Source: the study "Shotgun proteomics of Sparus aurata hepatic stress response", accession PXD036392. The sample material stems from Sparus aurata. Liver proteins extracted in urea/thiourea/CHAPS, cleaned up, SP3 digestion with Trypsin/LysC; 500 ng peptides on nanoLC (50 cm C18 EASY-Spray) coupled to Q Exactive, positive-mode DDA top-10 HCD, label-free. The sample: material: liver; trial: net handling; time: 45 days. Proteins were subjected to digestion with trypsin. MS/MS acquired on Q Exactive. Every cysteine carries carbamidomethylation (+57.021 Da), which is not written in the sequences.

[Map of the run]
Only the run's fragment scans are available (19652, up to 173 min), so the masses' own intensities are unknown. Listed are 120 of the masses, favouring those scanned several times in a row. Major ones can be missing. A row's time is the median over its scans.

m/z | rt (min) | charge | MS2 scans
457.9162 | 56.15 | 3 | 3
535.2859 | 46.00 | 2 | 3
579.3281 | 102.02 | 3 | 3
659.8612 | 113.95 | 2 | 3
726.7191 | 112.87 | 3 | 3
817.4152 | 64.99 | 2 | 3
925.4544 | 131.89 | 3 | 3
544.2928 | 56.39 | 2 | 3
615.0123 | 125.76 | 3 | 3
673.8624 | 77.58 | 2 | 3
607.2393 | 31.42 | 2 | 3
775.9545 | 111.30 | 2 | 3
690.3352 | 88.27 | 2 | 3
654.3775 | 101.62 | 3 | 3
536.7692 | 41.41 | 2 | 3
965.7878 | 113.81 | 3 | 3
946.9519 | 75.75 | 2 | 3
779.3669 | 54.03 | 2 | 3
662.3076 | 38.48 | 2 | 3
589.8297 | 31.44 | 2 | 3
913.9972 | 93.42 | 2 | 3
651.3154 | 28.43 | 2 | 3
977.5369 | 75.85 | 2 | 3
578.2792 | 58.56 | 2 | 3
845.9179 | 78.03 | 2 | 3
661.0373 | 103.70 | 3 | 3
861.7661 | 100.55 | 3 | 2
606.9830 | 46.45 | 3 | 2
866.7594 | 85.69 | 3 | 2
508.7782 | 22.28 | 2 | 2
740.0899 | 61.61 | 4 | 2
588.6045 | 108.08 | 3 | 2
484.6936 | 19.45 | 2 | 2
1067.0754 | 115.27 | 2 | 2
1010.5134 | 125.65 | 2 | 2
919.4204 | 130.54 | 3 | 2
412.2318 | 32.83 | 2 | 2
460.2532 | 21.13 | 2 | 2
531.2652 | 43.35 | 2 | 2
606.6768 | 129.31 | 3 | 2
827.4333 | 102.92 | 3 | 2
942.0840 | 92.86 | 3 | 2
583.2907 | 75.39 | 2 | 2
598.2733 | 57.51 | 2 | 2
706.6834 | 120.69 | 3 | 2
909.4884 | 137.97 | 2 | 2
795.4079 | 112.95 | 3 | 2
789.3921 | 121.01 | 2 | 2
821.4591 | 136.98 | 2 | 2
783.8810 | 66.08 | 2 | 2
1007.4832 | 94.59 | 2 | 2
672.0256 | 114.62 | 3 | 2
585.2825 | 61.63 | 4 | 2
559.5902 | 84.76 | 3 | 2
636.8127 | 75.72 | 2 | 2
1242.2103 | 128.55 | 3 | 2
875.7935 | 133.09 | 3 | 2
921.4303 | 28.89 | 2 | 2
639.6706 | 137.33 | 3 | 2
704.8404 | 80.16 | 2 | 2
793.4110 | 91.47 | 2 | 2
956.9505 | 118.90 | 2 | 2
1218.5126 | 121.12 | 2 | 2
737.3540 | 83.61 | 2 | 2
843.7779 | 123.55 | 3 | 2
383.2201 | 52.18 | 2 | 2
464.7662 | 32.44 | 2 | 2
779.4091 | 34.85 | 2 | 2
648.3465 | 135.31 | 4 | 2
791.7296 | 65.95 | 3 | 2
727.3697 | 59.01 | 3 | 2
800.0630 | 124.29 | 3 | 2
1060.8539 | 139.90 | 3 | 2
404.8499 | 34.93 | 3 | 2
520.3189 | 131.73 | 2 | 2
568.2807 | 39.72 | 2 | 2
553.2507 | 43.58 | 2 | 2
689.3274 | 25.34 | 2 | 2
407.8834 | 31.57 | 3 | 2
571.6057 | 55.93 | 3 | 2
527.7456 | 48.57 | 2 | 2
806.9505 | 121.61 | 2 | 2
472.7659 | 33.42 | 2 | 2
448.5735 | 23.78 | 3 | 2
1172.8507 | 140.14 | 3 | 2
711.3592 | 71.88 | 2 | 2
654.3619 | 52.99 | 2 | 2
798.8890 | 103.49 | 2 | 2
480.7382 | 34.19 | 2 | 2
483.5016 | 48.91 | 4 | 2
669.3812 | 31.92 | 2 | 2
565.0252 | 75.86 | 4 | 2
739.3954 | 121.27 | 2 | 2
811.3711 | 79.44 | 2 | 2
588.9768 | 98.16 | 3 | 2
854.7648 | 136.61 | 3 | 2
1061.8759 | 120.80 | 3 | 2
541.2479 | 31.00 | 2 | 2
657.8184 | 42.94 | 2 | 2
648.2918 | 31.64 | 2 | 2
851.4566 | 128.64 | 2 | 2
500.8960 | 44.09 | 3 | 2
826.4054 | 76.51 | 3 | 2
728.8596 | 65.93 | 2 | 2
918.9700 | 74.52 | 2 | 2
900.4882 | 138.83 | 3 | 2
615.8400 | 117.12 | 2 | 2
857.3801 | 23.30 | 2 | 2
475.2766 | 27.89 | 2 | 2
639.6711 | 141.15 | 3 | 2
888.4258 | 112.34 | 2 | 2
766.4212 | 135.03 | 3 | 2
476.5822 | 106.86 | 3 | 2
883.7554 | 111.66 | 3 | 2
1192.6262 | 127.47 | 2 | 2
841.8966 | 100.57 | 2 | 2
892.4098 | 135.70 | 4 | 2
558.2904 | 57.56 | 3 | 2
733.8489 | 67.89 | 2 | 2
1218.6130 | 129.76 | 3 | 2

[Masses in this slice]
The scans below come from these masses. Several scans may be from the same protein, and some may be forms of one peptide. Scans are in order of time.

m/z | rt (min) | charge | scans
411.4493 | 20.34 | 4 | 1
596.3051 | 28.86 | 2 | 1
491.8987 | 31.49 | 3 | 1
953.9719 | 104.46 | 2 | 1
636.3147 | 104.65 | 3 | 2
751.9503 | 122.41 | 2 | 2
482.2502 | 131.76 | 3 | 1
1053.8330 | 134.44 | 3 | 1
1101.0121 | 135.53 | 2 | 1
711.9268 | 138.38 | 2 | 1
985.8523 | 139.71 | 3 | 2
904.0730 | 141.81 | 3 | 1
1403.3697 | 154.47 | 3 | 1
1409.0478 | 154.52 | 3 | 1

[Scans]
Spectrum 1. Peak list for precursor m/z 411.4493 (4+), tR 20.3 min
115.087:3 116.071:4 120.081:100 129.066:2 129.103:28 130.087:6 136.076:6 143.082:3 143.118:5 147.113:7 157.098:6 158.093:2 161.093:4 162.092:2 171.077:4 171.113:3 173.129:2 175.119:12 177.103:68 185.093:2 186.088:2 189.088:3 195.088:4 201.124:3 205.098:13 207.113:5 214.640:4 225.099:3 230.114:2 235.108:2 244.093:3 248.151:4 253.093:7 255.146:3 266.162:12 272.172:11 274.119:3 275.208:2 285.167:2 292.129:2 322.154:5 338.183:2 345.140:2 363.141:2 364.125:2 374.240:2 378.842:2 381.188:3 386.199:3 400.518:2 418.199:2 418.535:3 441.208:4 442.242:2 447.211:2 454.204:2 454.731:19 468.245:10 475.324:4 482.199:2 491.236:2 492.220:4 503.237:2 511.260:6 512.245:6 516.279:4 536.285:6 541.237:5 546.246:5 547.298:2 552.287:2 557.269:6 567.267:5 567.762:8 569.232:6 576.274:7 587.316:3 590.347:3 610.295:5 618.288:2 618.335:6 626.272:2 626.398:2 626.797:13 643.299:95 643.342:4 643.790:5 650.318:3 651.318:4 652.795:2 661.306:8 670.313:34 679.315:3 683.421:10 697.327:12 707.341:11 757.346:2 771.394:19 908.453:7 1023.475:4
Possible sequences:
#1 VGFSTQDHKPCNPR | 0.99
Peak identities:
120.081  immonium F
643.299  y(5)+
177.103  int(GF-CO)
670.313  y(11)++
129.103  a(2)+
454.731  y(7)++
771.394  y(6)+
626.797  y(10)++
205.098  int(GF)
266.162  int(HK)
175.119  y(1)+
272.172  y(2)+
567.762  y(9)-NH3++
661.306  y(11)-H2O++
908.453  y(7)+
253.093  int(DH)
576.274  y(9)++
157.098  b(2)+
512.245  y(8)++
567.267  y(9)-H2O++
322.154  y(5)++
207.113  int(FS-CO)
546.246  y(4)+
171.077  int(ST-H2O)
1023.475  y(8)+
161.093  int(ST-CO)
381.188  int(DHK)
255.146  y(2)-NH3+
225.099  int(DH-CO)
189.088  int(ST)
418.535  y(10)+++ isotope
244.093  int(QD)
386.199  y(6)++
274.119  int(GFS-H2O)
447.211  y(11)+++
292.129  int(GFS)
235.108  int(FS)
618.288  y(10)-NH3++
626.272  y(5)-NH3+
503.237  y(8)-H2O++
482.199  int(TQDH)
158.093  y(1)-NH3+
418.199  y(10)+++
230.114  int(TQ)
345.140  int(TQD)

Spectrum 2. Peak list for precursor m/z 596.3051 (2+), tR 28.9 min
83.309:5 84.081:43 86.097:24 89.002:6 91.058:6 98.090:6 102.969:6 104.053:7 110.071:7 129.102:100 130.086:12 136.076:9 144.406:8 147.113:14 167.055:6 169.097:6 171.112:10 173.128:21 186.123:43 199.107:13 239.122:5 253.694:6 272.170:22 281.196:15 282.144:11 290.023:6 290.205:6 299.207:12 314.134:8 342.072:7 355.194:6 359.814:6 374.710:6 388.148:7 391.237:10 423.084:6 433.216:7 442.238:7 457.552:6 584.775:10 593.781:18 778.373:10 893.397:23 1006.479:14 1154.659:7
Possible sequences:
#1 GKLDGNTDLMK | 0.99
Peak identities:
129.102  y(1)-H2O+
186.123  b(2)+
84.081  immonium K-NH3
86.097  immonium L/I
893.397  y(8)+
281.196  b(3)-H2O+
1006.479  y(9)+
147.113  y(1)+
130.086  y(1)-NH3+
299.207  b(3)+
391.237  y(3)+
778.373  y(7)+
104.053  immonium M
388.148  int(DGNT)
169.097  b(2)-NH3+

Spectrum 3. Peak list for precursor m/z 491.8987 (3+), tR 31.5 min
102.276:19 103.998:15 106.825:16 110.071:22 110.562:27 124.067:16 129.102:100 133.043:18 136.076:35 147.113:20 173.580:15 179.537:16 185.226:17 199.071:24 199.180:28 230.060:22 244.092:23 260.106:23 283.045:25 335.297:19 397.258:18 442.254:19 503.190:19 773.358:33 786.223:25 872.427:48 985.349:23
Possible sequences:
#1 VCNEVVDTCLHK | 0.99
Peak identities:
129.102  y(1)-H2O+
872.427  y(7)+
773.358  y(6)+
260.106  b(2)+
110.071  immonium H
147.113  y(1)+
503.190  b(4)+
133.043  immonium C(cam)
397.258  y(3)+

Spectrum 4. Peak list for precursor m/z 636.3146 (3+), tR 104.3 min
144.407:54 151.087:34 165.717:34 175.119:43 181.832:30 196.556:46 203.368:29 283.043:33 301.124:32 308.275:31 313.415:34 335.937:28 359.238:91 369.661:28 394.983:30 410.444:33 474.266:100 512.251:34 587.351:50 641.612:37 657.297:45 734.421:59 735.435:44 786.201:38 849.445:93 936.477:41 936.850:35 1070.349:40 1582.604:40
Possible sequences:
#1 LNEHYVNTSDFLDAIR | 0.99
Peak identities:
474.266  y(4)+
849.445  y(7)+
359.238  y(3)+
734.421  y(6)+
587.351  y(5)+
657.297  b(5)+
175.119  y(1)+
936.477  y(8)+

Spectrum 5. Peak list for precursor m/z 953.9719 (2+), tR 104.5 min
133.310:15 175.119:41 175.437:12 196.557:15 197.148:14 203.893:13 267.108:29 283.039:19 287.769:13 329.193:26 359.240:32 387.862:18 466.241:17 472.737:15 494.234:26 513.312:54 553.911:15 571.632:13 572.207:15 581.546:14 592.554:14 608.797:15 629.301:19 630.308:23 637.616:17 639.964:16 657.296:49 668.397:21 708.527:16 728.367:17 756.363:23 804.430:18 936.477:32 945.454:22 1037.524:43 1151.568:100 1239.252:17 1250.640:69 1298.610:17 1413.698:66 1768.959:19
Same neutral mass as scan 4, in a different charge state and at about the same time. The peaks in common include that scan's b(5)+, y(1)+, y(3)+ and y(8)+.
Possible sequences:
#1 LNEHYVNTSDFLDAIR | 0.90
Peak identities:
1151.568  y(10)+
1250.640  y(11)+
1413.698  y(12)+
657.296  b(5)+
1037.524  y(9)+
175.119  y(1)+
936.477  y(8)+
359.240  y(3)+
267.108  int(EH)
494.234  b(4)+
756.363  b(6)+
945.454  prec-NH3++
629.301  a(5)+
728.367  a(6)+
466.241  a(4)+

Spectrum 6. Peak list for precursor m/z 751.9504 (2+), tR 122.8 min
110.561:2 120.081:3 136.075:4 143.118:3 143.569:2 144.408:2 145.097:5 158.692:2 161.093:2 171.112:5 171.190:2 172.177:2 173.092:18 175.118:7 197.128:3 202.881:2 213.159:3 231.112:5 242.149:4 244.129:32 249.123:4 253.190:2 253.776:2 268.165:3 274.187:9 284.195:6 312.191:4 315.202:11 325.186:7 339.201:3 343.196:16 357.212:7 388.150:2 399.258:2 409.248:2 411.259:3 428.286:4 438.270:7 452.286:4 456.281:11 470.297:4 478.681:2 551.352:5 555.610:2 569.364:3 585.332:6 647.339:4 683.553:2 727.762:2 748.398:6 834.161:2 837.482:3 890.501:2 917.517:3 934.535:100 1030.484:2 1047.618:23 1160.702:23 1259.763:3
Possible sequences:
#1 TAAVLLPTTAYILR | 0.99
Peak identities:
934.535  y(8)+
244.129  b(3)+
1160.702  y(10)+
1047.618  y(9)+
173.092  b(2)+
343.196  b(4)+
315.202  a(4)+
456.281  b(5)+
175.118  y(1)+
325.186  b(4)-H2O+
438.270  b(5)-H2O+
284.195  int(AVL)
551.352  b(6)-H2O+
145.097  a(2)+
171.112  int(AV)
428.286  a(5)+
136.075  immonium Y
242.149  int(AAV)
647.339  int(PTTAYI)
312.191  int(LPT)
837.482  y(7)+
213.159  int(VL)
1259.763  y(11)+
569.364  b(6)+
143.118  int(AV-CO)

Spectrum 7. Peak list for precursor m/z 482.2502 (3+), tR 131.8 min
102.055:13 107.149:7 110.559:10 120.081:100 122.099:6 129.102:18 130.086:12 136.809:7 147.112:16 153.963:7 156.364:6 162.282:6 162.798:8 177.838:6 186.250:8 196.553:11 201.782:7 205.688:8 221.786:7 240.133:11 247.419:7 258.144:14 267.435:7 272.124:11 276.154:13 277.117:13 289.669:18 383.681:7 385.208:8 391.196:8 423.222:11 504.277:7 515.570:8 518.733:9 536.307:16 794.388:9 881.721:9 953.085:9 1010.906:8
Possible sequences:
#1 FKDIFEEIFEK | 0.99
Peak identities:
120.081  immonium F
129.102  y(1)-H2O+
147.112  y(1)+
536.307  y(4)+
258.144  y(2)-H2O+
276.154  y(2)+
277.117  int(FE)
102.055  immonium E
130.086  y(1)-NH3+
423.222  y(3)+
794.388  y(6)+
391.196  b(3)+
504.277  b(4)+

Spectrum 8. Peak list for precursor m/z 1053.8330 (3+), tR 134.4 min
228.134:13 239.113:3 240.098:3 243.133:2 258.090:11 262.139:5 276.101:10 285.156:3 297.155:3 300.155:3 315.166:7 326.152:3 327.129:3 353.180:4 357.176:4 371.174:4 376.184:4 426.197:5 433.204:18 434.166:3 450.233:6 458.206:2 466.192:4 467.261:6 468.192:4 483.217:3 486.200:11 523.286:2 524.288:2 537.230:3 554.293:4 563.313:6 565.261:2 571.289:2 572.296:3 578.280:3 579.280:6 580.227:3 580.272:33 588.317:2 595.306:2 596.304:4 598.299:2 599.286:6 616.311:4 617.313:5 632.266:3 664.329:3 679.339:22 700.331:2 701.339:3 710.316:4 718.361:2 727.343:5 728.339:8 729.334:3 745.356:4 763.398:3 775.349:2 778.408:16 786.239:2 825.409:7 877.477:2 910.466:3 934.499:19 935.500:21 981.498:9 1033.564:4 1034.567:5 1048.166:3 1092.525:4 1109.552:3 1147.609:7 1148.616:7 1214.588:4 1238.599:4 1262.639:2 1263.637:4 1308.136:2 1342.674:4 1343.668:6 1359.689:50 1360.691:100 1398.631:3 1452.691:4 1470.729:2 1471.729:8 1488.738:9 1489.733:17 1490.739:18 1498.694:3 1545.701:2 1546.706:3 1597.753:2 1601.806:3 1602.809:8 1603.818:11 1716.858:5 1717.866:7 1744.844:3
Possible sequences:
#1 QQMSAGSLRVDNIDVFCEQGVFDLSSTR | 0.90
Peak identities:
433.204  y(4)-NH3+
981.498  y(9)+
825.409  y(7)+
450.233  y(4)+
563.313  y(5)+
1238.599  y(11)+
1092.525  y(10)-NH3+
240.098  b(2)-NH3+
1109.552  y(10)+
1546.706  y(13)+ isotope
1048.166  prec-NH3+++
1398.631  y(12)+
1744.844  b(16)-NH3+
578.280  b(11)-H2O++
239.113  b(2)-H2O+
1498.694  b(14)-NH3+
1545.701  y(13)+
1597.753  b(15)-NH3+
Likely co-fragmented peptide: GMSLNLEPDNVGVVVFGNDK, 2+, precursor 1052.52. Ions: y(2)+ 262.139, b(3)+ 276.101, y(3)+ 376.184, y(5)+ 580.272, b(6)+ 616.311, y(6)+ 679.339, b(7)+ 745.356, y(7)+ 778.408, y(8)+ 877.477, y(9)+ 934.499, y(10)+ 1033.564, y(11)+ 1147.609, y(12)+ 1262.639, y(13)+ 1359.689, y(14)+ 1488.738, y(15)+ 1601.806

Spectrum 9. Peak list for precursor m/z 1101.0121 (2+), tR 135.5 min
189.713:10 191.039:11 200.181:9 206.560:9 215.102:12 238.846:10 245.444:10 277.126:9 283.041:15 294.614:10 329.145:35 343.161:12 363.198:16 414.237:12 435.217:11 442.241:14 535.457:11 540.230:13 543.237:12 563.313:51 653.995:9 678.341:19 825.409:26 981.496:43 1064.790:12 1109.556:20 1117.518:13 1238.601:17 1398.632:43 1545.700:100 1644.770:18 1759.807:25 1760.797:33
Against scan 8, the neutral mass is about 958.47 Da lighter. Recurring here: scan 8's y(5)+, y(7)+, y(9)+, y(10)+, y(11)+, y(12)+ and y(13)+.
Possible sequences:
#1 VDNIDVFCEQGVFDLSSTR | 0.99
Peak identities:
1545.700  y(13)+
563.313  y(5)+
981.496  y(9)+
1398.632  y(12)+
329.145  b(3)+
1760.797  y(15)+ isotope
825.409  y(7)+
1759.807  y(15)+
1109.556  y(10)+
678.341  y(6)+
1644.770  y(14)+
1238.601  y(11)+
363.198  y(3)+
540.230  b(5)-NH3+
343.161  int(DNI)
215.102  b(2)+

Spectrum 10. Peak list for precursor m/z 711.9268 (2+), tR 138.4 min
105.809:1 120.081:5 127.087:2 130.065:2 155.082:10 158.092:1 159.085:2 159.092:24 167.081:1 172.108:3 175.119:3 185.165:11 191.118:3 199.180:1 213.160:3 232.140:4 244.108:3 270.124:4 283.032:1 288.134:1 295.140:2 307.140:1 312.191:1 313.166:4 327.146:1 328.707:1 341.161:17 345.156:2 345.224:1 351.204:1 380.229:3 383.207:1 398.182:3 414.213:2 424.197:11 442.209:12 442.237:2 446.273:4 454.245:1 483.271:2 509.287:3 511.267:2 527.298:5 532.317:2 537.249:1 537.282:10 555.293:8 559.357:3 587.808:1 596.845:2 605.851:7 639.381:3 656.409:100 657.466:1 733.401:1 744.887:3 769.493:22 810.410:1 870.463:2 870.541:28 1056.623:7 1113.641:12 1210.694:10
Possible sequences:
#1 LVPGWTLPITIGR | 0.99
Peak identities:
656.409  y(6)+
870.541  y(8)+
159.092  immonium W
769.493  y(7)+
341.161  int(PGW)
1113.641  y(10)+
442.209  int(PGWT)
185.165  a(2)+
155.082  int(PG)
1210.694  y(11)+
555.293  int(PGWTL)
605.851  y(11)++
1056.623  y(9)+
446.273  y(4)+
270.124  int(WT-H2O)
232.140  y(2)+
244.108  int(GW)
639.381  y(6)-NH3+
175.119  y(1)+
559.357  y(5)+
213.160  b(2)+
127.087  int(PG-CO)
345.156  int(GWT)
596.845  y(11)-H2O++
345.224  y(3)+
328.707  y(6)++
288.134  int(WT)
312.191  int(TLP)
327.146  int(GWT-H2O)
158.092  y(1)-NH3+

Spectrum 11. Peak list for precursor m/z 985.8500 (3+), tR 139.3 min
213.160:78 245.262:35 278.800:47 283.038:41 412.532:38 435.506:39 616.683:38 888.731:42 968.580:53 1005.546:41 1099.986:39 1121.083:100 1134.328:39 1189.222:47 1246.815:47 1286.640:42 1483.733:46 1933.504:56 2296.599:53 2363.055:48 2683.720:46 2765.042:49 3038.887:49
Possible sequences:
#1 VLATGCIPLTM[Oxidation]GGDHTIAYPILQAVAEK | 0.60
Peak identities:
1121.083  y(21)++
213.160  b(2)+
968.580  y(9)+

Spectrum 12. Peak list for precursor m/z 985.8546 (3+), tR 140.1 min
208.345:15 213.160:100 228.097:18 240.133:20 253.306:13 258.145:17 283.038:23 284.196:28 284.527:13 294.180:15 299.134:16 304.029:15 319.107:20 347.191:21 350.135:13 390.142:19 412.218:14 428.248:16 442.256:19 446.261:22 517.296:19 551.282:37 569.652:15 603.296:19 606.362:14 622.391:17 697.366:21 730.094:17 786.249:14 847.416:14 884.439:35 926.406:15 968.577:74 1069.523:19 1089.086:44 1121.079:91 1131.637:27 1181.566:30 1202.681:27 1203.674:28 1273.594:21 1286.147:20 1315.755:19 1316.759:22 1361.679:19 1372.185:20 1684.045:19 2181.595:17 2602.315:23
Possible sequences:
#1 VLATGCIPLTM[Oxidation]GGDHTIAYPILQAVAEK | 0.90
Peak identities:
213.160  b(2)+
1121.079  y(21)++
968.577  y(9)+
1089.086  y(21)-CH4SO++
284.196  b(3)+
1202.681  y(11)+
1131.637  y(10)+
446.261  y(4)+
1316.759  y(12)+ isotope
697.366  b(7)-H2O+
347.191  y(3)+
1372.185  y(26)++
319.107  int(TGC)
1286.147  y(24)++
1315.755  y(12)+
517.296  y(5)+
390.142  int(ATGC)
622.391  int(PILQAV)
258.145  y(2)-H2O+
428.248  y(4)-H2O+

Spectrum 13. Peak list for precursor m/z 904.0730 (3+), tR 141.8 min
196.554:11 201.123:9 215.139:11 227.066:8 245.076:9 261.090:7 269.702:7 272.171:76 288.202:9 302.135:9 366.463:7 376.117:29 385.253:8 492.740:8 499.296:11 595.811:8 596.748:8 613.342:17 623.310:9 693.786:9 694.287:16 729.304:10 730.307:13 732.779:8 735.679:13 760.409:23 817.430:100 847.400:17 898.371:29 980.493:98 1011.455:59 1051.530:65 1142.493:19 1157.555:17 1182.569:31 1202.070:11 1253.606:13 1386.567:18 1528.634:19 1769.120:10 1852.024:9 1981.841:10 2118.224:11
Possible sequences:
#1 SDVIHACDIMEDAAMAYGFNNIPR | 0.99
Peak identities:
817.430  y(7)+
980.493  y(8)+
272.171  y(2)+
1051.530  y(9)+
1011.455  b(9)+
1182.569  y(10)+
898.371  b(8)+
376.117  int(MED)
760.409  y(6)+
1142.493  b(10)+
1528.634  b(14)+
1386.567  b(12)+
613.342  y(5)+
694.287  b(12)++ isotope
1253.606  y(11)+
499.296  y(4)+
729.304  b(13)++
693.786  b(12)++
302.135  b(3)+
623.310  b(6)+
245.076  int(ED)
385.253  y(3)+
227.066  int(ED-H2O)
261.090  int(ME)

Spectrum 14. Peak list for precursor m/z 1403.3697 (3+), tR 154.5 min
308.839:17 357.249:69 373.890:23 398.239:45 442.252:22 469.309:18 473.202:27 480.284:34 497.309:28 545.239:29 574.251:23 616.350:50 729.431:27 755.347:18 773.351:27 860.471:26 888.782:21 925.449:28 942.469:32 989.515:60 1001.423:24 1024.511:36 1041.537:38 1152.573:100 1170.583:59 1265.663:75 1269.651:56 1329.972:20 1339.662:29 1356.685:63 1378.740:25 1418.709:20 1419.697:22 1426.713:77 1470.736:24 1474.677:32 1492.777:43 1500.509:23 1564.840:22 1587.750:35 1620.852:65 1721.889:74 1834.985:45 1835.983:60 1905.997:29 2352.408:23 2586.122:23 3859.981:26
Possible sequences:
#1 GLNLVGCDLVEVSPPYDTTGNTALTGANLLYEMLCVLPK | 0.99
Peak identities:
1152.573  y(9)+
1426.713  y(26)++
1265.663  y(10)+
1721.889  y(15)+
357.249  y(3)+
1620.852  y(14)+
1356.685  b(13)+
1835.983  y(16)+ isotope
989.515  y(8)+
1170.583  b(11)+
1269.651  b(12)+
616.350  y(5)+
1834.985  y(16)+
398.239  b(4)+
1492.777  y(12)+
1041.537  b(10)+
1024.511  b(10)-NH3+
480.284  b(5)-NH3+
942.469  b(9)+
1339.662  b(13)-NH3+
1905.997  y(17)+
925.449  b(9)-NH3+
497.309  b(5)+
729.431  y(6)+
473.202  int(PPYD)
860.471  y(7)+
1378.740  y(11)+
574.251  int(PPYDT)

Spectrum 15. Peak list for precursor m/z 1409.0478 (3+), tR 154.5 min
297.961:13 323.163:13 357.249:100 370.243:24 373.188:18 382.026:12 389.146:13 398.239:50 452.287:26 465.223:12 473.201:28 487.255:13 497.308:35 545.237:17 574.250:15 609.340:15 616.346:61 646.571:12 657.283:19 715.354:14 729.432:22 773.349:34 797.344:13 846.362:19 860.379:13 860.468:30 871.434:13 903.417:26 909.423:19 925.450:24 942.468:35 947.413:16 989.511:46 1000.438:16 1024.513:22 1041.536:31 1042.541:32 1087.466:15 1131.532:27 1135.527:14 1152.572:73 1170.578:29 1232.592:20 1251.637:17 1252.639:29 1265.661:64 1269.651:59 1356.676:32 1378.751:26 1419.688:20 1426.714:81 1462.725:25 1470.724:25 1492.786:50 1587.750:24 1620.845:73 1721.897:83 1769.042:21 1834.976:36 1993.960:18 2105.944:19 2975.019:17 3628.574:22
Possible sequences:
#1 GLNLVGCDLVEVSP[Oxidation]PYDTTGNTALTGANLLYEMLCVLPK at M+1 | 0.45
#2 GLNLVGCDLVEVSPP[Oxidation]YDTTGNTALTGANLLYEMLCVLPK at M+1 | 0.45
Peak identities (first sequence):
357.249  y(3)+
1721.897  y(15)+
1152.572  y(9)+
1620.845  y(14)+
1265.661  y(10)+
616.346  y(5)+
1269.651  b(12)+
398.239  b(4)+
1492.786  y(12)+
989.511  y(8)+
1834.976  y(16)+
497.308  b(5)+
942.468  b(9)+
1042.541  b(10)+ isotope
1356.676  b(13)+
1041.536  b(10)+
860.468  y(7)+
1170.578  b(11)+
1252.639  b(12)-H2O+ isotope
1378.751  y(11)+
925.450  b(9)-NH3+
370.243  a(4)+
729.432  y(6)+
1024.513  b(10)-NH3+
373.188  int(LCV)
1251.637  b(12)-H2O+
389.146  int(CDL)

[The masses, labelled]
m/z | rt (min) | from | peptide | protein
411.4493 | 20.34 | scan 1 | VGFSTQDHKPCNPR | ppm1bb
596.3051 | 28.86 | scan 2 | GKLDGNTDLMK | IDH2
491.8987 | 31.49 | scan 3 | VCNEVVDTCLHK | a variant or close relative of ppm1bb
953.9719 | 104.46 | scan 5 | LNEHYVNTSDFLDAIR | IDH2
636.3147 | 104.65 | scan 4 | LNEHYVNTSDFLDAIR | IDH2
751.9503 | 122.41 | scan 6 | TAAVLLPTTAYILR | AMDHD1
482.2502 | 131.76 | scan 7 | FKDIFEEIFEK | IDH2
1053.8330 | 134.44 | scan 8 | QQMSAGSLRVDNIDVFCEQGVFDLSSTR | AMDHD1
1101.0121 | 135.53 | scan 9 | VDNIDVFCEQGVFDLSSTR | AMDHD1
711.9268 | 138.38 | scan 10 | LVPGWTLPITIGR | IDH2
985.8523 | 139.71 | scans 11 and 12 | VLATGCIPLTM[Oxidation]GGDHTIAYPILQAVAEK | AGMAT
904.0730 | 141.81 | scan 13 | SDVIHACDIMEDAAMAYGFNNIPR | FARSB
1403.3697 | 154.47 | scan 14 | GLNLVGCDLVEVSPPYDTTGNTALTGANLLYEMLCVLPK | AGMAT
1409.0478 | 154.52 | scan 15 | GLNLVGCDLVEVSP[Oxidation]PYDTTGNTALTGANLLYEMLCVLPK at M+1 (site uncertain) | AGMAT

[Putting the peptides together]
- Scans 1 and 3: 2 peptides of Protein phosphatase 1B (ppm1bb, A0A671YVI7) or of its close relatives.
- Scans 2, 4, 5, 7 and 10: 4 peptides of isocitrate dehydrogenase (NADP(+)) (IDH2, A0A671WT70). These scans cover residues 251-263, 353-363, 474-484 and 518-533 of its 542 residues.
- Scans 6, 8 and 9: 3 peptides of Probable imidazolonepropionase (AMDHD1, A0A671WWB4). These scans cover residues 217-244 and 300-313 of its 432 residues.
- Scans 12, 14 and 15: 2 peptides of Agmatinase (putative) (AGMAT, A0A671TGI2). These scans cover residues 154-181 and 316-354 of its 358 residues. Scan 11 may belong here too.